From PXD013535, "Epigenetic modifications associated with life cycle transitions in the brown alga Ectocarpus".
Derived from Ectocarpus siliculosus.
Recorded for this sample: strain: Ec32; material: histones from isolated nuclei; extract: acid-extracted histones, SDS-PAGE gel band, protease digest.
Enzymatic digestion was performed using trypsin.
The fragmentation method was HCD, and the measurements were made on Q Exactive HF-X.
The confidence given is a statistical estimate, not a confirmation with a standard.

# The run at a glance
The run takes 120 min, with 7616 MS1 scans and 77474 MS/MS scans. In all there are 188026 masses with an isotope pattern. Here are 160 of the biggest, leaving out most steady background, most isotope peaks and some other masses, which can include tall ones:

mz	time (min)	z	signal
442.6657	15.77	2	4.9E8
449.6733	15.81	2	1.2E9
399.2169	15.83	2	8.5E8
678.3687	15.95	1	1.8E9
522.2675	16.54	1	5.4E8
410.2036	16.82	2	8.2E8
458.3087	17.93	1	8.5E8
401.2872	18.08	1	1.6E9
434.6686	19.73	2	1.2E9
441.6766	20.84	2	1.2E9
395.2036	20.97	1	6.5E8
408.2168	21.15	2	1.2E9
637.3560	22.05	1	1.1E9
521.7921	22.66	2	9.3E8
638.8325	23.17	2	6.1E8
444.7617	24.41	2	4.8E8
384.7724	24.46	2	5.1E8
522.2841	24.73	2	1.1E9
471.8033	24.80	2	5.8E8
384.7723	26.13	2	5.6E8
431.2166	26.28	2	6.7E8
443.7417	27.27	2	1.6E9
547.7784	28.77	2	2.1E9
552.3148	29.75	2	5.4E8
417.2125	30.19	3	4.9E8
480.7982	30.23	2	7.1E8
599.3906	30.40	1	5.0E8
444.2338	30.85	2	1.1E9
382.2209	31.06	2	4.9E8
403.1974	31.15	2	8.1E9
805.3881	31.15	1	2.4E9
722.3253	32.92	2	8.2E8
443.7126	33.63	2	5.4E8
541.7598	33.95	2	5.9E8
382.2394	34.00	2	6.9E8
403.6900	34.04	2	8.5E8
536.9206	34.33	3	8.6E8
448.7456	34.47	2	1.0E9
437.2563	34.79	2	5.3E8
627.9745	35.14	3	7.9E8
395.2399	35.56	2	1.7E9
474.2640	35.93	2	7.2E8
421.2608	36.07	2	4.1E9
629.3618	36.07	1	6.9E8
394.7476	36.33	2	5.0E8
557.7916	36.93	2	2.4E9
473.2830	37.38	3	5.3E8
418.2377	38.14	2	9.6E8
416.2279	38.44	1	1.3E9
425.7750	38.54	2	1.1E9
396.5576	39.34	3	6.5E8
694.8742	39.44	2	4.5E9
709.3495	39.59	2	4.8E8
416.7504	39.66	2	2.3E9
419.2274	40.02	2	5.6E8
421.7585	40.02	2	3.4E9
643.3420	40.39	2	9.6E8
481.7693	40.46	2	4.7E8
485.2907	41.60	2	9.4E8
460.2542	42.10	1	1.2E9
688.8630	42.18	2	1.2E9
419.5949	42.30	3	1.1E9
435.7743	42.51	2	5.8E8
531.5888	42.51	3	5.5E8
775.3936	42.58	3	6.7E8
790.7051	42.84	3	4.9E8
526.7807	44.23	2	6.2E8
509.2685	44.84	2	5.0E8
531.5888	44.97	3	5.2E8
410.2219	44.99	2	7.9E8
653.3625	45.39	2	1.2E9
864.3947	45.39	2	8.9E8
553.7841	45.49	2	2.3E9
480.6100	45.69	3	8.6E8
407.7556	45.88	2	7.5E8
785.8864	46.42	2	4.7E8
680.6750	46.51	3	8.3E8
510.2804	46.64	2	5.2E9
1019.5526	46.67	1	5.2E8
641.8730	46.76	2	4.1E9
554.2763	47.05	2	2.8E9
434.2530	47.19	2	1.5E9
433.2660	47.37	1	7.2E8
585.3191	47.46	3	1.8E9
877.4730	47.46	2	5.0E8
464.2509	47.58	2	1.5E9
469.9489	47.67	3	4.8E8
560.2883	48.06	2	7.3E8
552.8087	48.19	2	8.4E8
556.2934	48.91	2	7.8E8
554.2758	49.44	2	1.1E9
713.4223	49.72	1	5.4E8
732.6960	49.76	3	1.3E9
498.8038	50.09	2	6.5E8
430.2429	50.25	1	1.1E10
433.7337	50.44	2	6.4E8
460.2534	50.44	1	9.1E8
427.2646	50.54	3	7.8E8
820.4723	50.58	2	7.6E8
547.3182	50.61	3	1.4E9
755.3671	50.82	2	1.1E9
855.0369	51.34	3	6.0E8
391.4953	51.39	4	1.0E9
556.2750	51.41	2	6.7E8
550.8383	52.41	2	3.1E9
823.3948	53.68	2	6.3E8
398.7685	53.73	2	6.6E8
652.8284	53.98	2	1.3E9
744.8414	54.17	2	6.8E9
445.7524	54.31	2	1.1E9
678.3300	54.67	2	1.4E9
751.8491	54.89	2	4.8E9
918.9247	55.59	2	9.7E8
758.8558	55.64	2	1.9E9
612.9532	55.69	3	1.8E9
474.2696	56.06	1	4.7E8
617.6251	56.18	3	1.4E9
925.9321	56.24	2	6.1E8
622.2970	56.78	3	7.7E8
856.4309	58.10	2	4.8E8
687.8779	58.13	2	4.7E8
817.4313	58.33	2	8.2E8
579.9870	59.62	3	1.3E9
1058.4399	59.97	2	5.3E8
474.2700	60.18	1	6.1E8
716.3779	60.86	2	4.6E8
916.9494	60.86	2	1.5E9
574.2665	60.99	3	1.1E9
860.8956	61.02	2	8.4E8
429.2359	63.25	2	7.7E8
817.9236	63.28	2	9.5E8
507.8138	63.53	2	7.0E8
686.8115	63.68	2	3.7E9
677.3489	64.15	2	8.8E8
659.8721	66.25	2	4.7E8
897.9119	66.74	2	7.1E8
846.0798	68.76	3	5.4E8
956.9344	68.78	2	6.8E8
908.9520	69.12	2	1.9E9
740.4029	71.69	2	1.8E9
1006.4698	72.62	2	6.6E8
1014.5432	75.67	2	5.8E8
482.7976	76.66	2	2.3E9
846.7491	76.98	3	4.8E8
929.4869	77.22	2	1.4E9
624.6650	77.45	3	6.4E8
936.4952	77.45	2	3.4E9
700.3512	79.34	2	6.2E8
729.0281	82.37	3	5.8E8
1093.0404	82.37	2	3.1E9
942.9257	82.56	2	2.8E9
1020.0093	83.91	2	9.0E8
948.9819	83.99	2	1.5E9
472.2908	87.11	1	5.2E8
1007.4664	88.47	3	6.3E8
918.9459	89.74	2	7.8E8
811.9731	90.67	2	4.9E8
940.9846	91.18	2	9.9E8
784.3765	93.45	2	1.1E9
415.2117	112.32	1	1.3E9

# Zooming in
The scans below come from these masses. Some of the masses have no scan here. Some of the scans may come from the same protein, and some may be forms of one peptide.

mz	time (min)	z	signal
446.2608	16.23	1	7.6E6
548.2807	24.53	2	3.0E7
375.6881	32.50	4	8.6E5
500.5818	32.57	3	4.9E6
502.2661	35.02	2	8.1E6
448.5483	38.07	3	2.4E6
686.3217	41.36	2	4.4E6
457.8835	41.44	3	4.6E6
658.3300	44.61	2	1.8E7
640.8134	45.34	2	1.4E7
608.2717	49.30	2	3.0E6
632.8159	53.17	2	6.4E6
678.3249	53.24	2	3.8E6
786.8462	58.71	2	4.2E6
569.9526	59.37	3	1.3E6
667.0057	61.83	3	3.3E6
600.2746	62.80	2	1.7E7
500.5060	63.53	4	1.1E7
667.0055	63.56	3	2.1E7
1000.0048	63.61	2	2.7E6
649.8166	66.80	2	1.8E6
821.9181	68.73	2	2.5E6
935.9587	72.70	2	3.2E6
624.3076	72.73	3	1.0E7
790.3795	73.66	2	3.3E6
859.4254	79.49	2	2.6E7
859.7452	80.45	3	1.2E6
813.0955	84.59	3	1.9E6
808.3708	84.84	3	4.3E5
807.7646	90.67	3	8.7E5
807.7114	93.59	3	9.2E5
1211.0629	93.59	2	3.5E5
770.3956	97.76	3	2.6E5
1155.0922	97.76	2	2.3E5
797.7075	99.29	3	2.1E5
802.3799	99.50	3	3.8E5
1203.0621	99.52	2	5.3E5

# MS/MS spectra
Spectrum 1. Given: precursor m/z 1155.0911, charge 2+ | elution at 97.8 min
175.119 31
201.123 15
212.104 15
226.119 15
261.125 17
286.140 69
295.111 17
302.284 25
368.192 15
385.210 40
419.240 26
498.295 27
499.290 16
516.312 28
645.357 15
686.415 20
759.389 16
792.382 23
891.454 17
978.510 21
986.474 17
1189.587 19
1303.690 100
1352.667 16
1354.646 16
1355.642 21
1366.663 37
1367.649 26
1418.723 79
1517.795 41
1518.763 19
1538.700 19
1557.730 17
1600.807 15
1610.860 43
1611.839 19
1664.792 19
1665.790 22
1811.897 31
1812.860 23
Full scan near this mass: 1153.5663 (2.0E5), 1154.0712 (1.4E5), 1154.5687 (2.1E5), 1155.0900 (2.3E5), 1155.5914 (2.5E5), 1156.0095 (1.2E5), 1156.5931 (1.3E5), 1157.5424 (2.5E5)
Sequence: GVEVLFM[Oxidation]VDPIDEYAVQQLK
P(correct): 99%
Fragment ions: b3 = 286.140 | internal FM[Oxidation] = 295.111 | b4 = 385.210 | b5 = 498.295 | y4-NH3 = 499.290 | y4 = 516.312 | b6 = 645.357 | y6 = 686.415 | y13++ = 759.389 | b7 = 792.382 | b8 = 891.454 | y8 = 978.510 | y10-NH3 = 1189.587 | y11 = 1303.690 | y12 = 1418.723 | y13 = 1517.795 | y14-CH4SO = 1600.807 | y14 = 1664.792 | y14 isotope = 1665.790 | y15 = 1811.897

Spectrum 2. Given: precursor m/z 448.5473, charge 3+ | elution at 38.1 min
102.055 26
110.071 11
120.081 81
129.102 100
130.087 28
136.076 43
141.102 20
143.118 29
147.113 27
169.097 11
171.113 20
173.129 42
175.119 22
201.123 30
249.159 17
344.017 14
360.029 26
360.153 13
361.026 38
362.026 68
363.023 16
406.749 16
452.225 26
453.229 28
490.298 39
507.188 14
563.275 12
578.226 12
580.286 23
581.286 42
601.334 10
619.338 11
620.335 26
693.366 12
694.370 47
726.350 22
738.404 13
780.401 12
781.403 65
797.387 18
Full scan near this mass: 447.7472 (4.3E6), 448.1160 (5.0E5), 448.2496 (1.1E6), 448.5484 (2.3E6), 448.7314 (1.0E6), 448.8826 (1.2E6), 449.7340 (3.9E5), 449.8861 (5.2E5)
Sequence: APFDM[Oxidation]FEGGTKK
P(correct): 90%
Fragment ions: Imm-E = 102.055 | Imm-F = 120.081 | y1-H2O = 129.102 | y1-NH3 = 130.087 | a2 = 141.102 | y1 = 147.113 | b2 = 169.097 | internal PFD = 360.153 | y5 = 490.298 | internal PFDM[Oxidation] = 507.188 | b5 = 578.226 | y6-H2O = 601.334 | y6 = 619.338

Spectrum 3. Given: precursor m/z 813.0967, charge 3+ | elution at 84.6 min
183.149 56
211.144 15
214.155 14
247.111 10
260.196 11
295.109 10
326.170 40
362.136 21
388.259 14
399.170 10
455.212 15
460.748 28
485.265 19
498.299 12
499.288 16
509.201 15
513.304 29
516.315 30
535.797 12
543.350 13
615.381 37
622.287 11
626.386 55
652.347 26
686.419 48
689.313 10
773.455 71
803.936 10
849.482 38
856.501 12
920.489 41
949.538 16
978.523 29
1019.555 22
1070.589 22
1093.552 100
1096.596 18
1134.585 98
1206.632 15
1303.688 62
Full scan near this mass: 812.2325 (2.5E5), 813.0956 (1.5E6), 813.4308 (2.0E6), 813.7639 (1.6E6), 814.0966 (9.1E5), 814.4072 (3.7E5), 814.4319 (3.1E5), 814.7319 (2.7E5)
Compared with scan 1, this peptide measures about 128.10 Da heavier. Shared peaks include that scan's y4, y6, y8 and y11. Shifted by that mass: scan 1's b4 to 513.304 (b5 here), b5 to 626.386 (b6 here), b6 to 773.455 (b7 here), b7 to 920.489 (b8 here), b8 to 1019.555 (b9 here).
Sequence: KGVEVLFM[Oxidation]VDPIDEYAVQQLK
P(correct): 99%
Fragment ions: internal PI-CO = 183.149 | internal PI = 211.144 | internal M[Oxidation]V = 247.111 | y2 = 260.196 | internal FM[Oxidation] = 295.109 | internal DPI = 326.170 | internal M[Oxidation]VD = 362.136 | y3 = 388.259 | internal PIDE = 455.212 | b8++ = 460.748 | y4-H2O = 498.299 | y4-NH3 = 499.288 | b5 = 513.304 | y4 = 516.315 | y5 = 615.381 | b6 = 626.386 | y11++ = 652.347 | y6 = 686.419 | internal PIDEYA = 689.313 | b7 = 773.455 | y7 = 849.482 | b8 = 920.489 | y8 = 978.523 | b9 = 1019.555 | b10-CH4SO = 1070.589 | y9 = 1093.552 | b10 = 1134.585 | y10 = 1206.632 | y11 = 1303.688

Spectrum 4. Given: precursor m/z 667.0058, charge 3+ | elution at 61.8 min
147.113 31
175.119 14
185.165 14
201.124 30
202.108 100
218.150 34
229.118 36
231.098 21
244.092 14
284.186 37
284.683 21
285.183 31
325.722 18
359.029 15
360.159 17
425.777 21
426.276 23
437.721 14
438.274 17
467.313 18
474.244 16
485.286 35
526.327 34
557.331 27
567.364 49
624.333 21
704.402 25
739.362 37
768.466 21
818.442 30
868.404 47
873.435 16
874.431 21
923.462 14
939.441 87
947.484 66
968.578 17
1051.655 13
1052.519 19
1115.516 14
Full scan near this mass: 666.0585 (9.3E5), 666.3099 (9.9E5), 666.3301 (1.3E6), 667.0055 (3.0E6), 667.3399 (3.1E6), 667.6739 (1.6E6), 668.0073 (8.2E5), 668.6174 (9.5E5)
Sequence: KSVELFNELAEDADKYK
P(correct): 99%
Fragment ions: y1 = 147.113 | y3 = 438.274 | b8++ = 474.244 | b5 = 557.331 | y5 = 624.333 | b6 = 704.402 | y6 = 739.362 | b7 = 818.442 | y7 = 868.404 | y8 = 939.441 | b8 = 947.484 | y9 = 1052.519

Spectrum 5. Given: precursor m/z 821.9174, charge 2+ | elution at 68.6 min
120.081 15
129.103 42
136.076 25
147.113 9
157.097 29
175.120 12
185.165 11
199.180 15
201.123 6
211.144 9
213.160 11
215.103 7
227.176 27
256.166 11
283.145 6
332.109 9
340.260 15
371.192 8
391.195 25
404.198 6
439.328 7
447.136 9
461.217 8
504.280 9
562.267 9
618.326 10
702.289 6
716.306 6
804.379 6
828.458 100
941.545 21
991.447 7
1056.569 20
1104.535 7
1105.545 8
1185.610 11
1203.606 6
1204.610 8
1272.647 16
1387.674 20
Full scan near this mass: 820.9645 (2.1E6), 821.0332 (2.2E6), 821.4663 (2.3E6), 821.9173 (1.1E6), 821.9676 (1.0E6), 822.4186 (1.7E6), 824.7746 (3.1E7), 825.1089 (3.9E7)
Sequence: GVVDSEDLPLNISRE
P(correct): 99%
Fragment ions: a2 = 129.103 | b2 = 157.097 | internal IS = 201.123 | internal LP = 211.144 | internal VD = 215.103 | b3 = 256.166 | internal DSE = 332.109 | b4 = 371.192 | y3 = 391.195 | internal DSED = 447.136 | y4 = 504.280 | y5 = 618.326 | b7 = 702.289 | y7 = 828.458 | y8 = 941.545 | y9 = 1056.569 | y10 = 1185.610 | y11 = 1272.647 | y12 = 1387.674

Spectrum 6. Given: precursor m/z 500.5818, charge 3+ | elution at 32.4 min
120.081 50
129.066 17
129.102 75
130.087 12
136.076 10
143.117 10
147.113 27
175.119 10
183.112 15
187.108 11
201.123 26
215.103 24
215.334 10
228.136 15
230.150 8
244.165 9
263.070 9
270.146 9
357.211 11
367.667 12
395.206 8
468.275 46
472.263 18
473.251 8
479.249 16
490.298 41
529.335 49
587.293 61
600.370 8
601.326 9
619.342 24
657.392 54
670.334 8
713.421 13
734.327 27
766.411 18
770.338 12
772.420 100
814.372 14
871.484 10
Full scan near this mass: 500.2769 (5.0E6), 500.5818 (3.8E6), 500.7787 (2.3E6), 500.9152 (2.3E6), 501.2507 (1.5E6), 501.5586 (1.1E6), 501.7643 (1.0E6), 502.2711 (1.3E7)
Relative to scan 2, this peptide measures about 156.10 Da heavier. Recurring here: scan 2's y1, y5 and y6. Moved by the same mass: that scan's b5 to 734.327 (b6 here).
Sequence: RAPFDM[Oxidation]FEGGTKK
P(correct): 99%
Fragment ions: Imm-F = 120.081 | y1-H2O = 129.102 | y1-NH3 = 130.087 | y1 = 147.113 | b6++ = 367.667 | b4 = 472.263 | precursor-CH4SO+++ = 479.249 | y5 = 490.298 | b5 = 587.293 | y6-H2O = 601.326 | y6 = 619.342 | b6-CH4SO = 670.334 | b6 = 734.327 | y7 = 766.411
Apparently also in the isolation window: GAVDGAPATLK/2 at m/z 500.28, with b2 = 129.066 | b3 = 228.136 | y5 = 529.335 | y6 = 600.370 | y7 = 657.392 | y8 = 772.420 | y9 = 871.484

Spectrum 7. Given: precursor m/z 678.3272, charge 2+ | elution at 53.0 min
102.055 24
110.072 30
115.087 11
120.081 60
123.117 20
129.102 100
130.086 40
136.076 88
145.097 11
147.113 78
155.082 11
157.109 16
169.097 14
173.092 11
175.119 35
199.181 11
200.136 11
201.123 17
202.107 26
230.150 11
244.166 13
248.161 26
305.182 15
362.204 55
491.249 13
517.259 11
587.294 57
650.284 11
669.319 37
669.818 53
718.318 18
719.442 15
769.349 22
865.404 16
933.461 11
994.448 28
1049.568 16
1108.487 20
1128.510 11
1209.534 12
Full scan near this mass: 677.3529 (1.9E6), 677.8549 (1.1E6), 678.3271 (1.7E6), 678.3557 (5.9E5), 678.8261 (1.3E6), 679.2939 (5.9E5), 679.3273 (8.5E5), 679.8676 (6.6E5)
Sequence: RAPFDMFEGGTK
P(correct): 99%
Fragment ions: Imm-E = 102.055 | Imm-F = 120.081 | y1-H2O = 129.102 | y1-NH3 = 130.086 | y1 = 147.113 | internal AP = 169.097 | y2-H2O = 230.150 | y2 = 248.161 | y3 = 305.182 | y4 = 362.204 | y5 = 491.249 | b5 = 587.294 | precursor-H2O++ = 669.319 | precursor-NH3++ = 669.818 | y7 = 769.349 | b7 = 865.404 | b8 = 994.448 | b10 = 1108.487 | y10 = 1128.510 | b11 = 1209.534

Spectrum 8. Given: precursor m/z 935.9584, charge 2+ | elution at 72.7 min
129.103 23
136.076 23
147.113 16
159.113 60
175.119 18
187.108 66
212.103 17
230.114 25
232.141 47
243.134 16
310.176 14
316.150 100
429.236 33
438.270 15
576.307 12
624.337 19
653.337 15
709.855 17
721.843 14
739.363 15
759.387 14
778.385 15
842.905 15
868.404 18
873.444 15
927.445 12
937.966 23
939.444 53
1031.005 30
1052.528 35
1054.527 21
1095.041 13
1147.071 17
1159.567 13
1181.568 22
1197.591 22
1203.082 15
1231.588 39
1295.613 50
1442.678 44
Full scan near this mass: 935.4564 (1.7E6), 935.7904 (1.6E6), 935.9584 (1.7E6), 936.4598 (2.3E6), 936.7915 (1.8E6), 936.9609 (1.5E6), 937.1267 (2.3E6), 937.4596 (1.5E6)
Relative to scan 4, this peptide measures about 128.09 Da lighter. Shared peaks include that scan's y1, y3, y5, y6, y7, y8 and y9. Shifted by that mass: scan 4's b5 to 429.236 (b4 here), b6 to 576.307 (b5 here).
Sequence: SVELFNELAEDADKYK
P(correct): 99%
Fragment ions: y1-H2O = 129.103 | Imm-Y = 136.076 | y1 = 147.113 | a2 = 159.113 | b2 = 187.108 | internal EL = 243.134 | y2 = 310.176 | b3 = 316.150 | b4 = 429.236 | y3 = 438.270 | b5 = 576.307 | y5 = 624.337 | y12++ = 721.843 | y6 = 739.363 | y13++ = 778.385 | y14++ = 842.905 | y7 = 868.404 | precursor-NH3++ = 927.445 | y8 = 939.444 | y9 = 1052.528 | y10 = 1181.568 | y11 = 1295.613 | y12 = 1442.678

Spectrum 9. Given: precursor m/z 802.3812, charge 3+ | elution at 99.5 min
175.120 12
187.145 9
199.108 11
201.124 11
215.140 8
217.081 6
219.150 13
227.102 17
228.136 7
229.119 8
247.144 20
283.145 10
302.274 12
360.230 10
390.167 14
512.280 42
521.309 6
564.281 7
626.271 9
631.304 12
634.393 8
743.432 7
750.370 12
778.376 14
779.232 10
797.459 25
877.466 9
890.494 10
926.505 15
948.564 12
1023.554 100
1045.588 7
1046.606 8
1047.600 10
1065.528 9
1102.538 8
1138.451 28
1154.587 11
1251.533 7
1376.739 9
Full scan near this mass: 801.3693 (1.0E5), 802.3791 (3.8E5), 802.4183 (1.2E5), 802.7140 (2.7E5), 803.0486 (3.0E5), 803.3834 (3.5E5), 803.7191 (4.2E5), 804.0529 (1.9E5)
Sequence: VFIMDNC[Propionamide]EDLMPEYLQFVK
P(correct): 65%
Could also be: another sequence or form (confidence 35%)
Fragment ions: internal PE-CO = 199.108 | internal DL-CO = 201.124 | a2 = 219.150 | internal PE = 227.102 | internal DL = 229.119 | b2 = 247.144 | b3 = 360.230 | internal PEY = 390.167 | y8++ = 512.280 | y4 = 521.309 | y5 = 634.393 | internal PEYLQF = 778.376 | y6 = 797.459 | y7 = 926.505 | y8 = 1023.554 | b9 = 1138.451 | y9 = 1154.587 | b10 = 1251.533

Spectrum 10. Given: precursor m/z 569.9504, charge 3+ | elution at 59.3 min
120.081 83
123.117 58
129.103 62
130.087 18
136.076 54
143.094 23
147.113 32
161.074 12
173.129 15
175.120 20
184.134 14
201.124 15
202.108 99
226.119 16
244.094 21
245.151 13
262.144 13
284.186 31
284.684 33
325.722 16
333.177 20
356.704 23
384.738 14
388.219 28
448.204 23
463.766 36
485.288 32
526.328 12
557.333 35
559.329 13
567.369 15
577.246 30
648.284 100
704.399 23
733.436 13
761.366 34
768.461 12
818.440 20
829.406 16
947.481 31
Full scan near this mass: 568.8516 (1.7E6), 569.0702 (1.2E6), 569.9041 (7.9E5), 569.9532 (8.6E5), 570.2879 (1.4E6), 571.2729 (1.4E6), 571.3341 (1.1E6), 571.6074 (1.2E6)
Against scan 4, the neutral mass is about 291.17 Da lighter. Recurring here: scan 4's b5, b6, b7, b8 and y1. Shifted by that mass: that scan's y5 to 333.177 (y3 here), y6 to 448.204 (y4 here), y7 to 577.246 (y5 here), y8 to 648.284 (y6 here), y9 to 761.366 (y7 here).
Sequence: KSVELFNELAEDADK
P(correct): 99%
Fragment ions: Imm-F = 120.081 | y1-H2O = 129.103 | y1-NH3 = 130.087 | y1 = 147.113 | y2 = 262.144 | y3 = 333.177 | y4 = 448.204 | b5 = 557.333 | y5 = 577.246 | y6 = 648.284 | b6 = 704.399 | y7 = 761.366 | b7 = 818.440 | b8 = 947.481

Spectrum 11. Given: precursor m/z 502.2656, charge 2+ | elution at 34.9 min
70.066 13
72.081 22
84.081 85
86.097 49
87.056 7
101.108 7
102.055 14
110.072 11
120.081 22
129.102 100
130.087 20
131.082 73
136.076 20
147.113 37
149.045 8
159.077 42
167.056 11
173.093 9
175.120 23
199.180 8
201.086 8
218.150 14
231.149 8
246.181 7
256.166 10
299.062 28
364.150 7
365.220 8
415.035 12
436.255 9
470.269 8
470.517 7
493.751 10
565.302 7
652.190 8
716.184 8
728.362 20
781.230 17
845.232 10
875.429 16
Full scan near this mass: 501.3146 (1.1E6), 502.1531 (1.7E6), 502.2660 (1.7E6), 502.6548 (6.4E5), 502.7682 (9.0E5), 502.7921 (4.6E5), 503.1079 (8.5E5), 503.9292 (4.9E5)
Sequence: KFYEAFAK
P(correct): 99%
Fragment ions: Imm-K-NH3 = 84.081 | a1 = 101.108 | Imm-E = 102.055 | Imm-F = 120.081 | y1-H2O = 129.102 | y1-NH3 = 130.087 | Imm-Y = 136.076 | y1 = 147.113 | y2 = 218.150 | internal YEA = 364.150 | y3 = 365.220 | y4 = 436.255 | precursor-NH3++ = 493.751 | y5 = 565.302 | y6 = 728.362 | y7 = 875.429

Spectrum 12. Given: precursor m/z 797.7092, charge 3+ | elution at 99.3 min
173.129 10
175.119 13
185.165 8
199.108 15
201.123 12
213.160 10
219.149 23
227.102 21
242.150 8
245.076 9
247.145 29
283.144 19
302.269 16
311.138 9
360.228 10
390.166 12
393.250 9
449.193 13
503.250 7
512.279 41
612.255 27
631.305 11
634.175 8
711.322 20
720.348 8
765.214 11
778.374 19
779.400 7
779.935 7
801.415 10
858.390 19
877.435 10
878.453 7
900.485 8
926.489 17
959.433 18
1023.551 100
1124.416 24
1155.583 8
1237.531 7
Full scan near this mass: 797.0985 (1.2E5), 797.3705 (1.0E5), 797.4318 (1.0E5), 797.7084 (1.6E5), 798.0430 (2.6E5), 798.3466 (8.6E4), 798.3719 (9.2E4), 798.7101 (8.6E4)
Sequence: VFIMDNC[Carbamidomethyl]EDLMPEYLQFVK
P(correct): 90%
Fragment ions: internal PE-CO = 199.108 | a2 = 219.149 | internal PE = 227.102 | internal LQ = 242.150 | internal ED = 245.076 | b2 = 247.145 | b3 = 360.228 | internal PEY = 390.166 | y3 = 393.250 | internal PEYL = 503.250 | y8++ = 512.279 | internal PEYLQ = 631.305 | b6 = 720.348 | internal PEYLQF = 778.374 | y7 = 926.489 | y8 = 1023.551 | b10 = 1237.531

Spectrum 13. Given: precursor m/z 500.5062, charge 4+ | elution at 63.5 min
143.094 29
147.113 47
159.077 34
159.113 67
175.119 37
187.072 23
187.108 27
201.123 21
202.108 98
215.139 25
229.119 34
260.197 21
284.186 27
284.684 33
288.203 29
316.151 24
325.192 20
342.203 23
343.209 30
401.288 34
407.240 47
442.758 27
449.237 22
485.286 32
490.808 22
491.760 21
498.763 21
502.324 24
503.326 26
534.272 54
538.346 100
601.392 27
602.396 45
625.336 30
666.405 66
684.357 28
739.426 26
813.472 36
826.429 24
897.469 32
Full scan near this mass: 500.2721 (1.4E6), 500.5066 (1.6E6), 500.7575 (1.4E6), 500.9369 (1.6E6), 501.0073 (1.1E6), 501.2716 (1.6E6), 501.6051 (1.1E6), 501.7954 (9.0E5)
Relative to scan 8, this peptide measures about 128.09 Da heavier. Shared peaks include scan 8's b2, b3 and y1.
Sequence: SVELFNELAEDADKYKK
P(correct): 90%
Fragment ions: y1 = 147.113 | a2 = 159.113 | b2 = 187.108 | b3 = 316.151 | y9++ = 534.272
Apparently also in the isolation window: LDLYVAAAGFHPAR/3 at m/z 500.94, with y1 = 175.119 | b2 = 229.119 | b3 = 342.203 | y3 = 343.209 | y6 = 684.357 | y8 = 826.429 | y9 = 897.469

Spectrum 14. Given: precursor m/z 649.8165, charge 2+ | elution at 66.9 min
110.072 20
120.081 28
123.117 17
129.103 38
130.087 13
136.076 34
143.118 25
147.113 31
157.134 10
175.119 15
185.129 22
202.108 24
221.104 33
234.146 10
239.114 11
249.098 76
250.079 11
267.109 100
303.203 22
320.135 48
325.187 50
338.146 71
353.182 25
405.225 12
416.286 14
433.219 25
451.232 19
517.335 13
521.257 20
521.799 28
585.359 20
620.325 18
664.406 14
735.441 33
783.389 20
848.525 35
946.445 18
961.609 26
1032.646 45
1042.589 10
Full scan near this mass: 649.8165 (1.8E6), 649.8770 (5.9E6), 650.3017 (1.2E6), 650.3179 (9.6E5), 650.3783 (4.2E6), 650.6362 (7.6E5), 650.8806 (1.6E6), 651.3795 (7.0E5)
Sequence: [Gln->pyro-Glu]-QAGIYYVTGESK
P(correct): 99%
Fragment ions: y1-H2O = 129.103 | y1-NH3 = 130.087 | Imm-Y = 136.076 | y1 = 147.113 | y2 = 234.146 | a4 = 325.187 | b4 = 353.182 | y5 = 521.257 | y6 = 620.325 | y7 = 783.389 | y8 = 946.445
Apparently also in the isolation window: EHALLAFTLGVK/2 at m/z 649.88, with b2 = 267.109 | y3 = 303.203 | b3 = 338.146 | y4 = 416.286 | b4 = 451.232 | y5 = 517.335 | y6 = 664.406 | y7 = 735.441 | y8 = 848.525 | y9 = 961.609 | y10 = 1032.646

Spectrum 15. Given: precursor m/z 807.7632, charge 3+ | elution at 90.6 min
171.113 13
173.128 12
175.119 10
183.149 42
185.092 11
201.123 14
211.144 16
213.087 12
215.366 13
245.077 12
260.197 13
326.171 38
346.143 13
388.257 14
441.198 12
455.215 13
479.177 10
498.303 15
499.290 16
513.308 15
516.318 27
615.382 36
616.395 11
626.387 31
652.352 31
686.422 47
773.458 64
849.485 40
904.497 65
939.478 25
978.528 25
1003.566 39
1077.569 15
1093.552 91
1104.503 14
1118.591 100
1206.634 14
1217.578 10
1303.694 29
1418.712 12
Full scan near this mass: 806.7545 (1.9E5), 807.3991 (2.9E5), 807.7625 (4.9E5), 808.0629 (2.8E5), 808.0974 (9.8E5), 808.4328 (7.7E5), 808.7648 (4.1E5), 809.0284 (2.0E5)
Relative to scan 3, this peptide measures about 16.00 Da lighter. Recurring here: scan 3's y5, y6, y7, y8, y9, y10, y11 and y11++. Shifted by that mass: scan 3's b8 to 904.497, b9 to 1003.566, b10 to 1118.591.
Sequence: KGVEVLFMVDPIDEYAVQQLK
P(correct): 99%
Fragment ions: internal AV = 171.113 | internal PI-CO = 183.149 | internal DP-CO = 185.092 | internal PI = 211.144 | internal DP = 213.087 | internal DE = 245.077 | y2 = 260.197 | internal DPI = 326.171 | internal MVD = 346.143 | y3 = 388.257 | internal DPID = 441.198 | internal PIDE = 455.215 | internal DEYA = 479.177 | y4-H2O = 498.303 | y4-NH3 = 499.290 | b5 = 513.308 | y4 = 516.318 | y5 = 615.382 | b6 = 626.387 | y11++ = 652.352 | y6 = 686.422 | b7 = 773.458 | y7 = 849.485 | b8 = 904.497 | y8 = 978.528 | b9 = 1003.566 | y9 = 1093.552 | b10 = 1118.591 | y10 = 1206.634 | y11 = 1303.694 | y12 = 1418.712

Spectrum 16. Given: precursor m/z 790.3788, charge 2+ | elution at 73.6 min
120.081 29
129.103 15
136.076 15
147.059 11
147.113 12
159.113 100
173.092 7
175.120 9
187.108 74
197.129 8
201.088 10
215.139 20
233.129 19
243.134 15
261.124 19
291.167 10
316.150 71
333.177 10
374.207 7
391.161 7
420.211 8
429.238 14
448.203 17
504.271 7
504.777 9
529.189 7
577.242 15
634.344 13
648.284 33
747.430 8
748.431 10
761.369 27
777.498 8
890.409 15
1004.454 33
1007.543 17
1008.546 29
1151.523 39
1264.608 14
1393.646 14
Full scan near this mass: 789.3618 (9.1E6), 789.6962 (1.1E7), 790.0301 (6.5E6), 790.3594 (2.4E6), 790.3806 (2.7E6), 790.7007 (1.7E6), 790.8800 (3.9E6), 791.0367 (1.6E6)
Against scan 10, this peptide measures about 128.09 Da lighter. Recurring here: that scan's y1, y3, y4, y5, y6 and y7. Shifted by that mass: that scan's b5 to 429.238 (b4 here).
Sequence: SVELFNELAEDADK
P(correct): 99%
Fragment ions: Imm-F = 120.081 | y1-H2O = 129.103 | y1 = 147.113 | a2 = 159.113 | internal AE-CO = 173.092 | b2 = 187.108 | internal AE = 201.088 | internal EL-CO = 215.139 | internal EL = 243.134 | b3 = 316.150 | y3 = 333.177 | internal FNE = 391.161 | b4 = 429.238 | y4 = 448.203 | y5 = 577.242 | y6 = 648.284 | y7 = 761.369 | y8 = 890.409 | y9 = 1004.454 | y10 = 1151.523 | y11 = 1264.608 | y12 = 1393.646

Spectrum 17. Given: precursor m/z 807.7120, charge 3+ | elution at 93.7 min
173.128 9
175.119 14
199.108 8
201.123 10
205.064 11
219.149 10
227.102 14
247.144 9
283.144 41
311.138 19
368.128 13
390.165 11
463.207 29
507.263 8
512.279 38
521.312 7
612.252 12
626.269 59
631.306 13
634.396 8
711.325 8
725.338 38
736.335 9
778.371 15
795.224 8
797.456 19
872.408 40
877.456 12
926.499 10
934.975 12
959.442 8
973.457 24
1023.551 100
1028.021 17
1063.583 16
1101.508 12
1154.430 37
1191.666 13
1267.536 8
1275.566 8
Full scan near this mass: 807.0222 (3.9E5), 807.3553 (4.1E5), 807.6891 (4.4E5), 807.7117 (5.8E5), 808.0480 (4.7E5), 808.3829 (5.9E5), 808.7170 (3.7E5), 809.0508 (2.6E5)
Against scan 12, this peptide measures about 30.01 Da heavier. Recurring here: that scan's b2, y7, y8 and y8++. Shifted by that mass: scan 12's b10 to 1267.536.
Sequence: VFIM[Oxidation]DNC[Propionamide]EDLMPEYLQFVK
P(correct): 70%
Could also be: another sequence or form (confidence 30%)
Fragment ions: a2 = 219.149 | b2 = 247.144 | internal PEY = 390.165 | b4 = 507.263 | y8++ = 512.279 | y4 = 521.312 | internal PEYLQ = 631.306 | y5 = 634.396 | b6 = 736.335 | y6 = 797.456 | y7 = 926.499 | y8 = 1023.551 | b10 = 1267.536

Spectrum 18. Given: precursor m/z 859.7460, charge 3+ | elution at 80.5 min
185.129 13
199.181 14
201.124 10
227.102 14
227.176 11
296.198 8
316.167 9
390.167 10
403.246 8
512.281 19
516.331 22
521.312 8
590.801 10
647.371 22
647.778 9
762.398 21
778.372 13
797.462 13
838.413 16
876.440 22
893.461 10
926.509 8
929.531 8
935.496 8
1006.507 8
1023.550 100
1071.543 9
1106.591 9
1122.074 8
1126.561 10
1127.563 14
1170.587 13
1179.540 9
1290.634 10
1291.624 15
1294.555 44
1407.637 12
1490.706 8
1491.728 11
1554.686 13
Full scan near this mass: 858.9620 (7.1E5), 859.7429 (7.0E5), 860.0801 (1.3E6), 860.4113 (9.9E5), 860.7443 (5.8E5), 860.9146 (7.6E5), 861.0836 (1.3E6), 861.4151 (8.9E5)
Against scan 12, the neutral mass is about 186.11 Da heavier. Shared peaks include scan 12's y7, y8 and y8++.
Sequence: RVFIMDNC[Propionamide]EDLM[Oxidation]PEYLQFVK
P(correct): 75%
Could also be: another sequence or form (confidence 25%)
Fragment ions: internal PE = 227.102 | internal PEY = 390.167 | b3 = 403.246 | y8++ = 512.281 | b4 = 516.331 | y4 = 521.312 | b5 = 647.371 | b10++ = 647.778 | b6 = 762.398 | y6 = 797.462 | precursor-CH4SO+++ = 838.413 | b7 = 876.440 | y7 = 926.509 | y8 = 1023.550 | y9-CH4SO = 1106.591 | y9 = 1170.587 | b9 = 1179.540 | b10 = 1294.555 | b11 = 1407.637 | b12 = 1554.686

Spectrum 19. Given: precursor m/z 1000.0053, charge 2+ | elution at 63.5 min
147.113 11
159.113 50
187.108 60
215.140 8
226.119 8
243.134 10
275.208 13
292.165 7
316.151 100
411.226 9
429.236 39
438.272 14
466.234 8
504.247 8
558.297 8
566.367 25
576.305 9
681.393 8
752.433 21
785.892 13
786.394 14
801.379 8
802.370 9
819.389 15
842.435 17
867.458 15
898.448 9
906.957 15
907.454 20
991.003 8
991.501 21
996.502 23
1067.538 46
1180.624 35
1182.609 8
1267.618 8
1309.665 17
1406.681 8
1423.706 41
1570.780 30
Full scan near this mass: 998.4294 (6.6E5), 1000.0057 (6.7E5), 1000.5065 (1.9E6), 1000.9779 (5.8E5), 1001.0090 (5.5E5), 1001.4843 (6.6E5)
The same neutral mass as scan 13, at another charge and at about the same time. Shared peaks include that scan's b2, b3 and y1.
Sequence: SVELFNELAEDADKYKK
P(correct): 99%
Fragment ions: y1 = 147.113 | a2 = 159.113 | b2 = 187.108 | internal EL-CO = 215.140 | internal EL = 243.134 | y2 = 275.208 | internal KY = 292.165 | b3 = 316.151 | b4-H2O = 411.226 | b4 = 429.236 | y3 = 438.272 | internal ELFN = 504.247 | b5-H2O = 558.297 | y4 = 566.367 | b5 = 576.305 | y5 = 681.393 | y6 = 752.433 | y13++ = 785.892 | y13++ isotope = 786.394 | b7-H2O = 801.379 | b7-NH3 = 802.370 | b7 = 819.389 | y14++ = 842.435 | y7 = 867.458 | y15-NH3++ = 898.448 | y15++ = 906.957 | y15++ isotope = 907.454 | precursor-H2O++ = 991.003 | precursor-NH3++ = 991.501 | y8 = 996.502 | y9 = 1067.538 | y10 = 1180.624 | y11 = 1309.665 | y12-NH3 = 1406.681 | y12 = 1423.706 | y13 = 1570.780

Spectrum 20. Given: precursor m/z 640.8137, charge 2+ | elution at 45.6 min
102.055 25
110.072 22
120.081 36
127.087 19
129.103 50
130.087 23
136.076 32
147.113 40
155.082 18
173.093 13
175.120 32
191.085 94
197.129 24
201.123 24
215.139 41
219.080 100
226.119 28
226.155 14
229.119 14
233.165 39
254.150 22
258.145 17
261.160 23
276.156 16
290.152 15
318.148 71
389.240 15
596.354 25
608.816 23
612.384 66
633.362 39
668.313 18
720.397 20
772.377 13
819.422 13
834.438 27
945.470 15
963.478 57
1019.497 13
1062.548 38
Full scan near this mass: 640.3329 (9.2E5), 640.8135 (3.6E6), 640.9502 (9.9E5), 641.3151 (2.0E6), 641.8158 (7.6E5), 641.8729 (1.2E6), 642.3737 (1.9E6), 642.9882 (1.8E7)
Sequence: M[Oxidation]AVENSPFLEK
P(correct): 99%
Fragment ions: Imm-E = 102.055 | Imm-F = 120.081 | y1-H2O = 129.103 | y1-NH3 = 130.087 | y1 = 147.113 | b2-CH4SO = 155.082 | a2 = 191.085 | internal VE-CO = 201.123 | b2 = 219.080 | internal VE = 229.119 | internal FL-CO = 233.165 | b3-CH4SO = 254.150 | y2-H2O = 258.145 | internal FL = 261.160 | y2 = 276.156 | a3 = 290.152 | b3 = 318.148 | y3 = 389.240 | precursor-CH4SO++ = 608.816 | y5 = 633.362 | y6 = 720.397 | y7 = 834.438 | y8-H2O = 945.470 | y8 = 963.478 | y9 = 1062.548

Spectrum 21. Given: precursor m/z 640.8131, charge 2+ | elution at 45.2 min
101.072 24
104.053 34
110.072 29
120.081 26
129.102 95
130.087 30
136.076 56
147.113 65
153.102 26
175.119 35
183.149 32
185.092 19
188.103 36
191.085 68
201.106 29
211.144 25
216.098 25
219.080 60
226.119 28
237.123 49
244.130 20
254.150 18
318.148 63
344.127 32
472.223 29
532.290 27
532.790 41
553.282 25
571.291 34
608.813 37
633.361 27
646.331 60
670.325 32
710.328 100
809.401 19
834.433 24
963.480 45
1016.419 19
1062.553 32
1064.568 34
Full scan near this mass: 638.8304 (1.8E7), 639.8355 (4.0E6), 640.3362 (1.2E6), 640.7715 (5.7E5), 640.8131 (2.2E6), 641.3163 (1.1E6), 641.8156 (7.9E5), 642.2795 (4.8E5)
Same precursor as scan 20 and at about the same time. The peaks in common include scan 20's b2, b3, y1, y5, y7, y8 and y9.
Sequence: M[Oxidation]AVENSPFLEK
P(correct): 99%
Fragment ions: Imm-M = 104.053 | Imm-F = 120.081 | y1-H2O = 129.102 | y1-NH3 = 130.087 | y1 = 147.113 | a2 = 191.085 | b2 = 219.080 | b3-CH4SO = 254.150 | b3 = 318.148 | precursor-CH4SO++ = 608.813 | y5 = 633.361 | y7 = 834.433 | y8 = 963.480 | y9 = 1062.553

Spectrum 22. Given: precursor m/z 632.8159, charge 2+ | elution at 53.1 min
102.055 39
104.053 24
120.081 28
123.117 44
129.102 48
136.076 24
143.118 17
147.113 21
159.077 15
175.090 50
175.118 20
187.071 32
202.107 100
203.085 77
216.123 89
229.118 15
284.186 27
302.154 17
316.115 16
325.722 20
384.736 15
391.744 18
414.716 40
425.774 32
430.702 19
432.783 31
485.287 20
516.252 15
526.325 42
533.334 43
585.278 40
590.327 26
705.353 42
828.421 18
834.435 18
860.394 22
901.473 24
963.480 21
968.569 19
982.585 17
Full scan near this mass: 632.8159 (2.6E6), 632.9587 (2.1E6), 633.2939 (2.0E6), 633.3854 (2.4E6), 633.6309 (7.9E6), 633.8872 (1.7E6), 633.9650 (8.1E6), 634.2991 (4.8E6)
Against scan 21, the neutral mass is about 15.99 Da lighter. Shared peaks include that scan's y1, y7 and y8. Moved by the same mass: that scan's b2 to 203.085, b3 to 302.154.
Sequence: MAVENSPFLEK
P(correct): 90%
Fragment ions: Imm-E = 102.055 | Imm-M = 104.053 | Imm-F = 120.081 | y1-H2O = 129.102 | y1 = 147.113 | a2 = 175.090 | b2 = 203.085 | b3 = 302.154 | y7 = 834.435 | y8 = 963.480
Apparently also in the isolation window: ADEFEYKDPVDGSIASR/3 at m/z 633.63, with y1 = 175.118 | b2 = 187.071 | b3 = 316.115 | y6 = 590.327 | y7 = 705.353 | y9 = 901.473

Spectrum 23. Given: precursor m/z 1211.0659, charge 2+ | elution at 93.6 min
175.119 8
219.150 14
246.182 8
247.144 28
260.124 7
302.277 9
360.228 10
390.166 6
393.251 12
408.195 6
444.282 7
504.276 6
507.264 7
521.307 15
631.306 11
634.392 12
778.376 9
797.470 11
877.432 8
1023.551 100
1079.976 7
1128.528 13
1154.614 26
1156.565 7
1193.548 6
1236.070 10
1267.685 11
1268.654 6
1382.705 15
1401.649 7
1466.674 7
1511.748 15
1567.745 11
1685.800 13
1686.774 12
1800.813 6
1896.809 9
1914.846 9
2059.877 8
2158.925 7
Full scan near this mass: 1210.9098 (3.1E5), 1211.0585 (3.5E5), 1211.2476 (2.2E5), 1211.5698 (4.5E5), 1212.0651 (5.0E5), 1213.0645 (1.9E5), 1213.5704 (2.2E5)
Compared with scan 12, this peptide measures about 30.01 Da heavier. The peaks in common include scan 12's b2, b3, y3 and y8.
Sequence: VFIM[Oxidation]DNC[Propionamide]EDLMPEYLQFVK
P(correct): 90%
Fragment ions: a2 = 219.150 | y2 = 246.182 | b2 = 247.144 | b3 = 360.228 | internal PEY = 390.166 | y3 = 393.251 | internal FIM[Oxidation] = 408.195 | y4-NH3 = 504.276 | b4 = 507.264 | y4 = 521.307 | internal PEYLQ = 631.306 | y5 = 634.392 | internal PEYLQF = 778.376 | y6 = 797.470 | y8 = 1023.551 | y9 = 1154.614 | y10 = 1267.685 | y11 = 1382.705 | y12 = 1511.748 | y13 = 1685.800 | y15 = 1914.846 | b17-NH3 = 2158.925

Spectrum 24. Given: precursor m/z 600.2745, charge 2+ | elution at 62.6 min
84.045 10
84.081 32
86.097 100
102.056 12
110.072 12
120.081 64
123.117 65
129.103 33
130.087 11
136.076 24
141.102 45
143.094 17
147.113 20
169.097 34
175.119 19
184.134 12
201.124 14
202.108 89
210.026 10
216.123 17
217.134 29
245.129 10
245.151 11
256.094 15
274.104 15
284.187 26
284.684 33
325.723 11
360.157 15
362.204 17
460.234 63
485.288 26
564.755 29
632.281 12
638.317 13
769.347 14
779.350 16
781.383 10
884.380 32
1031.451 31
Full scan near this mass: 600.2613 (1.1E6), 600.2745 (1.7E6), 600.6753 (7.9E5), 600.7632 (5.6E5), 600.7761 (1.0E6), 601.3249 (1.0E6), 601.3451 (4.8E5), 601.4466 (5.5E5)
Sequence: APFDMFEGGTK
P(correct): 99%
Fragment ions: Imm-E-H2O = 84.045 | Imm-K-NH3 = 84.081 | Imm-E = 102.056 | Imm-F = 120.081 | y1-H2O = 129.103 | y1-NH3 = 130.087 | a2 = 141.102 | y1 = 147.113 | b2 = 169.097 | internal PFD = 360.157 | y4 = 362.204 | y10++ = 564.755 | y6 = 638.317 | y8 = 884.380 | y9 = 1031.451

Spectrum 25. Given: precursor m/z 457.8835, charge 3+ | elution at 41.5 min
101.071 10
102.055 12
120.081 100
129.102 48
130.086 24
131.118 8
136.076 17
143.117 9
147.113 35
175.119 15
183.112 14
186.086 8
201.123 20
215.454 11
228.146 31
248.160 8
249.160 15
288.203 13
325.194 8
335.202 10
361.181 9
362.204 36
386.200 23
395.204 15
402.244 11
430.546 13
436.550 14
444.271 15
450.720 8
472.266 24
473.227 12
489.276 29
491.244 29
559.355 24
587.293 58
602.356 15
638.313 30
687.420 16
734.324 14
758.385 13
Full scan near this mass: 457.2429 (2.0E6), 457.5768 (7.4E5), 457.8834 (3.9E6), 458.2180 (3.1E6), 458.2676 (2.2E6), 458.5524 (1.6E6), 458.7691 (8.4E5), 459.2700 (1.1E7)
Compared with scan 7, the neutral mass is about 15.99 Da heavier. Shared peaks include that scan's b5, y1, y2, y4 and y5.
Sequence: RAPFDM[Oxidation]FEGGTK
P(correct): 99%
Fragment ions: Imm-E = 102.055 | Imm-F = 120.081 | y1-H2O = 129.102 | y1-NH3 = 130.086 | y1 = 147.113 | b2 = 228.146 | y2 = 248.160 | b3 = 325.194 | y4 = 362.204 | precursor-CH4SO+++ = 436.550 | a4 = 444.271 | b4 = 472.266 | y5-H2O = 473.227 | y5 = 491.244 | b5 = 587.293 | y6 = 638.313 | b6 = 734.324

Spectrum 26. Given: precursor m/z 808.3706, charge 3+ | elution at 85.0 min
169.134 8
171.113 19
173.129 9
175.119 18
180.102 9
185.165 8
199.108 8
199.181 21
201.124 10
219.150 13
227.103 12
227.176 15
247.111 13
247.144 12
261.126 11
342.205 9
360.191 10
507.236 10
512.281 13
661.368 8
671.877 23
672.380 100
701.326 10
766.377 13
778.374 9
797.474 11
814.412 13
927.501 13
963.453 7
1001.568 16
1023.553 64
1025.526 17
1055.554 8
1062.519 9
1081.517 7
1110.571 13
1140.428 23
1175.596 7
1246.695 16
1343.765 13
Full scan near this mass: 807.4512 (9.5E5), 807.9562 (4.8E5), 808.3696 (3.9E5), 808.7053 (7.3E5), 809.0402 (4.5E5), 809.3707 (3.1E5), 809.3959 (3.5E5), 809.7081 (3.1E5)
Relative to scan 12, the neutral mass is about 31.98 Da heavier. Shared peaks include that scan's b2, y8 and y8++.
Sequence: VFIM[Oxidation]DNC[Carbamidomethyl]EDLM[Oxidation]PEYLQFVK
P(correct): 60%
Could also be: another sequence or form (confidence 40%)
Fragment ions: a2 = 219.150 | b2 = 247.144 | y8++ = 512.281 | y8 = 1023.553 | b9 = 1140.428

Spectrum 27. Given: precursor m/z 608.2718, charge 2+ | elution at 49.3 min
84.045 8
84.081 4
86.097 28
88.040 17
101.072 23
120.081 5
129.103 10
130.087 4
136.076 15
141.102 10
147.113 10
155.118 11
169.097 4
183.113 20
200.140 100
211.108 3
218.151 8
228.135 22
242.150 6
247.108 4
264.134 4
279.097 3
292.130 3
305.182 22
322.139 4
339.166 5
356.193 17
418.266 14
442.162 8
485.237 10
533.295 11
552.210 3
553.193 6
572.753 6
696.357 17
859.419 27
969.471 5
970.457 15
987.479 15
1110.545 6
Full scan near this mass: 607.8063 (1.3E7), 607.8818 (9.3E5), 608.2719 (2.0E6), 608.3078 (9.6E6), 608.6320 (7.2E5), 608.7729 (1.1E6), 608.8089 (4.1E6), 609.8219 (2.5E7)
Against scan 24, the neutral mass is about 15.99 Da heavier. Recurring here: scan 24's b2 and y1. Moved by the same mass, divided by the ion's charge: that scan's y10++ to 572.753.
Sequence: APFDM[Oxidation]FEGGTK
P(correct): 90%
Fragment ions: Imm-E-H2O = 84.045 | Imm-K-NH3 = 84.081 | Imm-D = 88.040 | Imm-F = 120.081 | y1-H2O = 129.103 | y1-NH3 = 130.087 | a2 = 141.102 | y1 = 147.113 | b2 = 169.097 | y3 = 305.182 | y10++ = 572.753

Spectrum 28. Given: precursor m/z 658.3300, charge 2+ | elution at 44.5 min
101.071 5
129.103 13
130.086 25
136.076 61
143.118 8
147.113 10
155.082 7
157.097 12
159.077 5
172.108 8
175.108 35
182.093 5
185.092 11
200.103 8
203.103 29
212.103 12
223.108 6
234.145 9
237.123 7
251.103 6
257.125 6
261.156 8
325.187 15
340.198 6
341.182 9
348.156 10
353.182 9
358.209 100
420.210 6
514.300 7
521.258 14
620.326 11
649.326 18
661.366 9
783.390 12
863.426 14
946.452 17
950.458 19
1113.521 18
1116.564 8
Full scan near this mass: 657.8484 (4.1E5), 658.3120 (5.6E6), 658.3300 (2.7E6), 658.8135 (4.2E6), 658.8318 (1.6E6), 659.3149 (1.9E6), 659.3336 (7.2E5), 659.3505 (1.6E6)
Against scan 14, this peptide measures about 17.03 Da heavier. Shared peaks include scan 14's y1, y2, y5, y6, y7 and y8.
Sequence: QAGIYYVTGESK
P(correct): 99%
Fragment ions: a1 = 101.071 | y1-H2O = 129.103 | y1-NH3 = 130.086 | Imm-Y = 136.076 | y1 = 147.113 | a2 = 172.108 | b2-H2O = 182.093 | b2 = 200.103 | y2 = 234.145 | b3 = 257.125 | b4-NH3 = 353.182 | y4 = 420.210 | y5 = 521.258 | y6 = 620.326 | precursor-H2O++ = 649.326 | y7 = 783.390 | y8 = 946.452 | y10 = 1116.564

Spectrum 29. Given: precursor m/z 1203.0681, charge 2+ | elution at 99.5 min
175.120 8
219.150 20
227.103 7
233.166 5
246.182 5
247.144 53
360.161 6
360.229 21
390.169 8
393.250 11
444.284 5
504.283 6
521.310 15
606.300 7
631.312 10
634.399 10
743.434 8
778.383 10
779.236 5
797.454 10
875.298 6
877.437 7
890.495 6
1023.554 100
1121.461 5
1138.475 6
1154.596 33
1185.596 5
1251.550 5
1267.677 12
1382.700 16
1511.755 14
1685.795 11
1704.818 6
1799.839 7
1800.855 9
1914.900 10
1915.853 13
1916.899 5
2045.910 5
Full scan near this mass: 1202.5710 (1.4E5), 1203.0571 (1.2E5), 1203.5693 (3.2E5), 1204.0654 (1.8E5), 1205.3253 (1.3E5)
Relative to scan 12, the neutral mass is about 14.02 Da heavier. The peaks in common include scan 12's b2, b3, y3 and y8. Shifted by that mass: that scan's b10 to 1251.550.
Sequence: VFIMDNC[Propionamide]EDLMPEYLQFVK
P(correct): 90%
Fragment ions: a2 = 219.150 | internal PE = 227.103 | y2 = 246.182 | b2 = 247.144 | internal IMD = 360.161 | b3 = 360.229 | internal PEY = 390.169 | y3 = 393.250 | y4-NH3 = 504.283 | y4 = 521.310 | b5 = 606.300 | internal PEYLQ = 631.312 | y5 = 634.399 | internal PEYLQF = 778.383 | y6 = 797.454 | y8 = 1023.554 | y9 = 1154.596 | b10 = 1251.550 | y10 = 1267.677 | y11 = 1382.700 | y12 = 1511.755 | y13 = 1685.795 | y14 = 1799.839 | y14 isotope = 1800.855 | y16 = 2045.910

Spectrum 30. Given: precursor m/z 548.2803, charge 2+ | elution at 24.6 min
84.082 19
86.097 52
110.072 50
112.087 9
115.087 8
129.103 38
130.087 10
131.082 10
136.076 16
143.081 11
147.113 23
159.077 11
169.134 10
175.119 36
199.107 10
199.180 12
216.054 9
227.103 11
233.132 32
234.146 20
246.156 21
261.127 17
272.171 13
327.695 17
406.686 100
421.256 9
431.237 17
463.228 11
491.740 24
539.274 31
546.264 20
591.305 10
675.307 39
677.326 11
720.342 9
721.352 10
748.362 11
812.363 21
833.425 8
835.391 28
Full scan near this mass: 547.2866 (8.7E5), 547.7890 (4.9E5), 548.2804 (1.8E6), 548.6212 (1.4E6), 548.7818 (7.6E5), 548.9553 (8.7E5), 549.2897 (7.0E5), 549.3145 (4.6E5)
Sequence: LGIHEDAANR
P(correct): 99%
Fragment ions: Imm-L/I = 86.097 | Imm-H = 110.072 | Imm-R-NH3 = 112.087 | internal AA-CO = 115.087 | internal AA = 143.081 | y1 = 175.119 | y7++ = 406.686 | b4 = 421.256 | y4 = 431.237 | y8++ = 463.228 | y9++ = 491.740 | precursor-H2O++ = 539.274 | y5 = 546.264 | y6 = 675.307 | y7 = 812.363

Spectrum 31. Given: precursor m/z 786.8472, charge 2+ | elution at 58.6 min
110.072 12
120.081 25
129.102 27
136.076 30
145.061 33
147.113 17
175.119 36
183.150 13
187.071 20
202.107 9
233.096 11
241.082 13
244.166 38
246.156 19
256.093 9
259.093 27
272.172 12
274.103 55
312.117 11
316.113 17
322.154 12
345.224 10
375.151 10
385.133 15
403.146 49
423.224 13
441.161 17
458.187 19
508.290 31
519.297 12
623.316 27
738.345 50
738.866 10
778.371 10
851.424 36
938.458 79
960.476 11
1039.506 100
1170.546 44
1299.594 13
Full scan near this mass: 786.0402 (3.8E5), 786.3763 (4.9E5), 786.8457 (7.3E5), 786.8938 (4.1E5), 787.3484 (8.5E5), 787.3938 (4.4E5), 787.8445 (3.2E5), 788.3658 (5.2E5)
Sequence: SGEEMTSLDDYVAR
P(correct): 99%
Fragment ions: Imm-Y = 136.076 | b2 = 145.061 | y1 = 175.119 | internal GE = 187.071 | internal MT = 233.096 | internal EE-H2O = 241.082 | y2 = 246.156 | b3-H2O = 256.093 | internal EE = 259.093 | b3 = 274.103 | internal GEE = 316.113 | y3 = 345.224 | a4 = 375.151 | b4-H2O = 385.133 | b4 = 403.146 | y4 = 508.290 | y5 = 623.316 | y6 = 738.345 | y7 = 851.424 | y8 = 938.458 | y9 = 1039.506 | y10 = 1170.546 | y11 = 1299.594

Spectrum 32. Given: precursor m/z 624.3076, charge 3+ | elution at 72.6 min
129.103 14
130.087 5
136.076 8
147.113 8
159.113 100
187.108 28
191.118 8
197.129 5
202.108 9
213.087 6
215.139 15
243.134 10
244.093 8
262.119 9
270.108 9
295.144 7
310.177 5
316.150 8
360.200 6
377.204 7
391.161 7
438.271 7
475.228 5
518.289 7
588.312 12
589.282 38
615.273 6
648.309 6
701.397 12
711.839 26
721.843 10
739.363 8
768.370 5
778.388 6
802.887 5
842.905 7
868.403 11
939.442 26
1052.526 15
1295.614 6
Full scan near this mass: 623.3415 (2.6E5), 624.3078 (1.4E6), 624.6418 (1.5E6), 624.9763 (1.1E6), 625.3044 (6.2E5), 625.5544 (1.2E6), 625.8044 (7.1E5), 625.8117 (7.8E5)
The same neutral mass as scan 8, at another charge and at about the same time. Recurring here: scan 8's y6, y7, y8, y9, y11, y12++, y13++ and y14++.
Sequence: SVELFNELAEDADKYK
P(correct): 99%
Fragment ions: y1-H2O = 129.103 | y1-NH3 = 130.087 | Imm-Y = 136.076 | y1 = 147.113 | a2 = 159.113 | b2 = 187.108 | internal EL-CO = 215.139 | internal EL = 243.134 | internal NE = 244.093 | internal FN = 262.119 | y2 = 310.177 | b3 = 316.150 | internal FNE = 391.161 | y3 = 438.271 | y11++ = 648.309 | y12++ = 721.843 | y6 = 739.363 | y13++ = 778.388 | y14++ = 842.905 | y7 = 868.403 | y8 = 939.442 | y9 = 1052.526 | y11 = 1295.614

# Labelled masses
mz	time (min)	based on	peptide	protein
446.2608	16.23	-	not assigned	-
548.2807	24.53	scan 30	LGIHEDAANR	HSP2
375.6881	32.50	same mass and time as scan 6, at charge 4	RAPFDM[Oxidation]FEGGTKK	HSP2
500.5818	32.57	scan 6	RAPFDM[Oxidation]FEGGTKK	HSP2
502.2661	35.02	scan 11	KFYEAFAK	HSP2
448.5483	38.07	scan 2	APFDM[Oxidation]FEGGTKK	HSP2
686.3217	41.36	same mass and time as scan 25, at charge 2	RAPFDM[Oxidation]FEGGTK	HSP2
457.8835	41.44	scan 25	RAPFDM[Oxidation]FEGGTK	HSP2
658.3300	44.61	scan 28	QAGIYYVTGESK	HSP2
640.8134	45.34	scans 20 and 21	M[Oxidation]AVENSPFLEK	HSP2
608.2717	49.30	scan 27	APFDM[Oxidation]FEGGTK	HSP2
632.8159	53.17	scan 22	MAVENSPFLEK	HSP2
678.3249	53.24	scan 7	RAPFDMFEGGTK	HSP2
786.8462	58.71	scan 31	SGEEMTSLDDYVAR	HSP2
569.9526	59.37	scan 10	KSVELFNELAEDADK	HSP2
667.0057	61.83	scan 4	KSVELFNELAEDADKYK	HSP2
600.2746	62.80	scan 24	APFDMFEGGTK	HSP2
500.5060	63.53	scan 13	SVELFNELAEDADKYKK	HSP2
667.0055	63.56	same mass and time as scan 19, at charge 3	SVELFNELAEDADKYKK	HSP2
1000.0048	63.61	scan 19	SVELFNELAEDADKYKK	HSP2
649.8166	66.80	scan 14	[Gln->pyro-Glu]-QAGIYYVTGESK	HSP2
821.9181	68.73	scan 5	GVVDSEDLPLNISRE	HSP2
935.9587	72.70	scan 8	SVELFNELAEDADKYK	HSP2
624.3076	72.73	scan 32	SVELFNELAEDADKYK	HSP2
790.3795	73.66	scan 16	SVELFNELAEDADK	HSP2
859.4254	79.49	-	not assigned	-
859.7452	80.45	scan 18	RVFIMDNC[Propionamide]EDLM[Oxidation]PEYLQFVK (uncertain)	HSP2, if the peptide is right
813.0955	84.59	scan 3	KGVEVLFM[Oxidation]VDPIDEYAVQQLK	HSP2
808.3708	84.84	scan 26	VFIM[Oxidation]DNC[Carbamidomethyl]EDLM[Oxidation]PEYLQFVK (uncertain)	HSP2, if the peptide is right
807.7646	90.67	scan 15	KGVEVLFMVDPIDEYAVQQLK	HSP2
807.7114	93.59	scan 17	VFIM[Oxidation]DNC[Propionamide]EDLMPEYLQFVK (uncertain)	HSP2, if the peptide is right
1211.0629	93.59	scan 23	VFIM[Oxidation]DNC[Propionamide]EDLMPEYLQFVK	HSP2
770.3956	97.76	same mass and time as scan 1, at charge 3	GVEVLFM[Oxidation]VDPIDEYAVQQLK	HSP2
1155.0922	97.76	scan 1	GVEVLFM[Oxidation]VDPIDEYAVQQLK	HSP2
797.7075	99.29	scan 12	VFIMDNC[Carbamidomethyl]EDLMPEYLQFVK	HSP2
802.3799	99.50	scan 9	VFIMDNC[Propionamide]EDLMPEYLQFVK (uncertain)	HSP2, if the peptide is right
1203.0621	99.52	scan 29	VFIMDNC[Propionamide]EDLMPEYLQFVK	HSP2

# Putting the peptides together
- Scans 1, 2, 3, 4, 5, 6, 7, 8, 10, 11, 12, 13, 14, 15, 16, 19, 20, 21, 22, 23, 24, 25, 27, 28, 29, 30, 31 and 32: 18 peptides of Heat shock protein 90 (HSP2, D7FJU9). These scans cover residues 327-339, 351-384, 402-426, 430-439, 453-466, 471-493 and 497-517 of its 713 residues. Scans 9, 17, 18 and 26 may belong here too.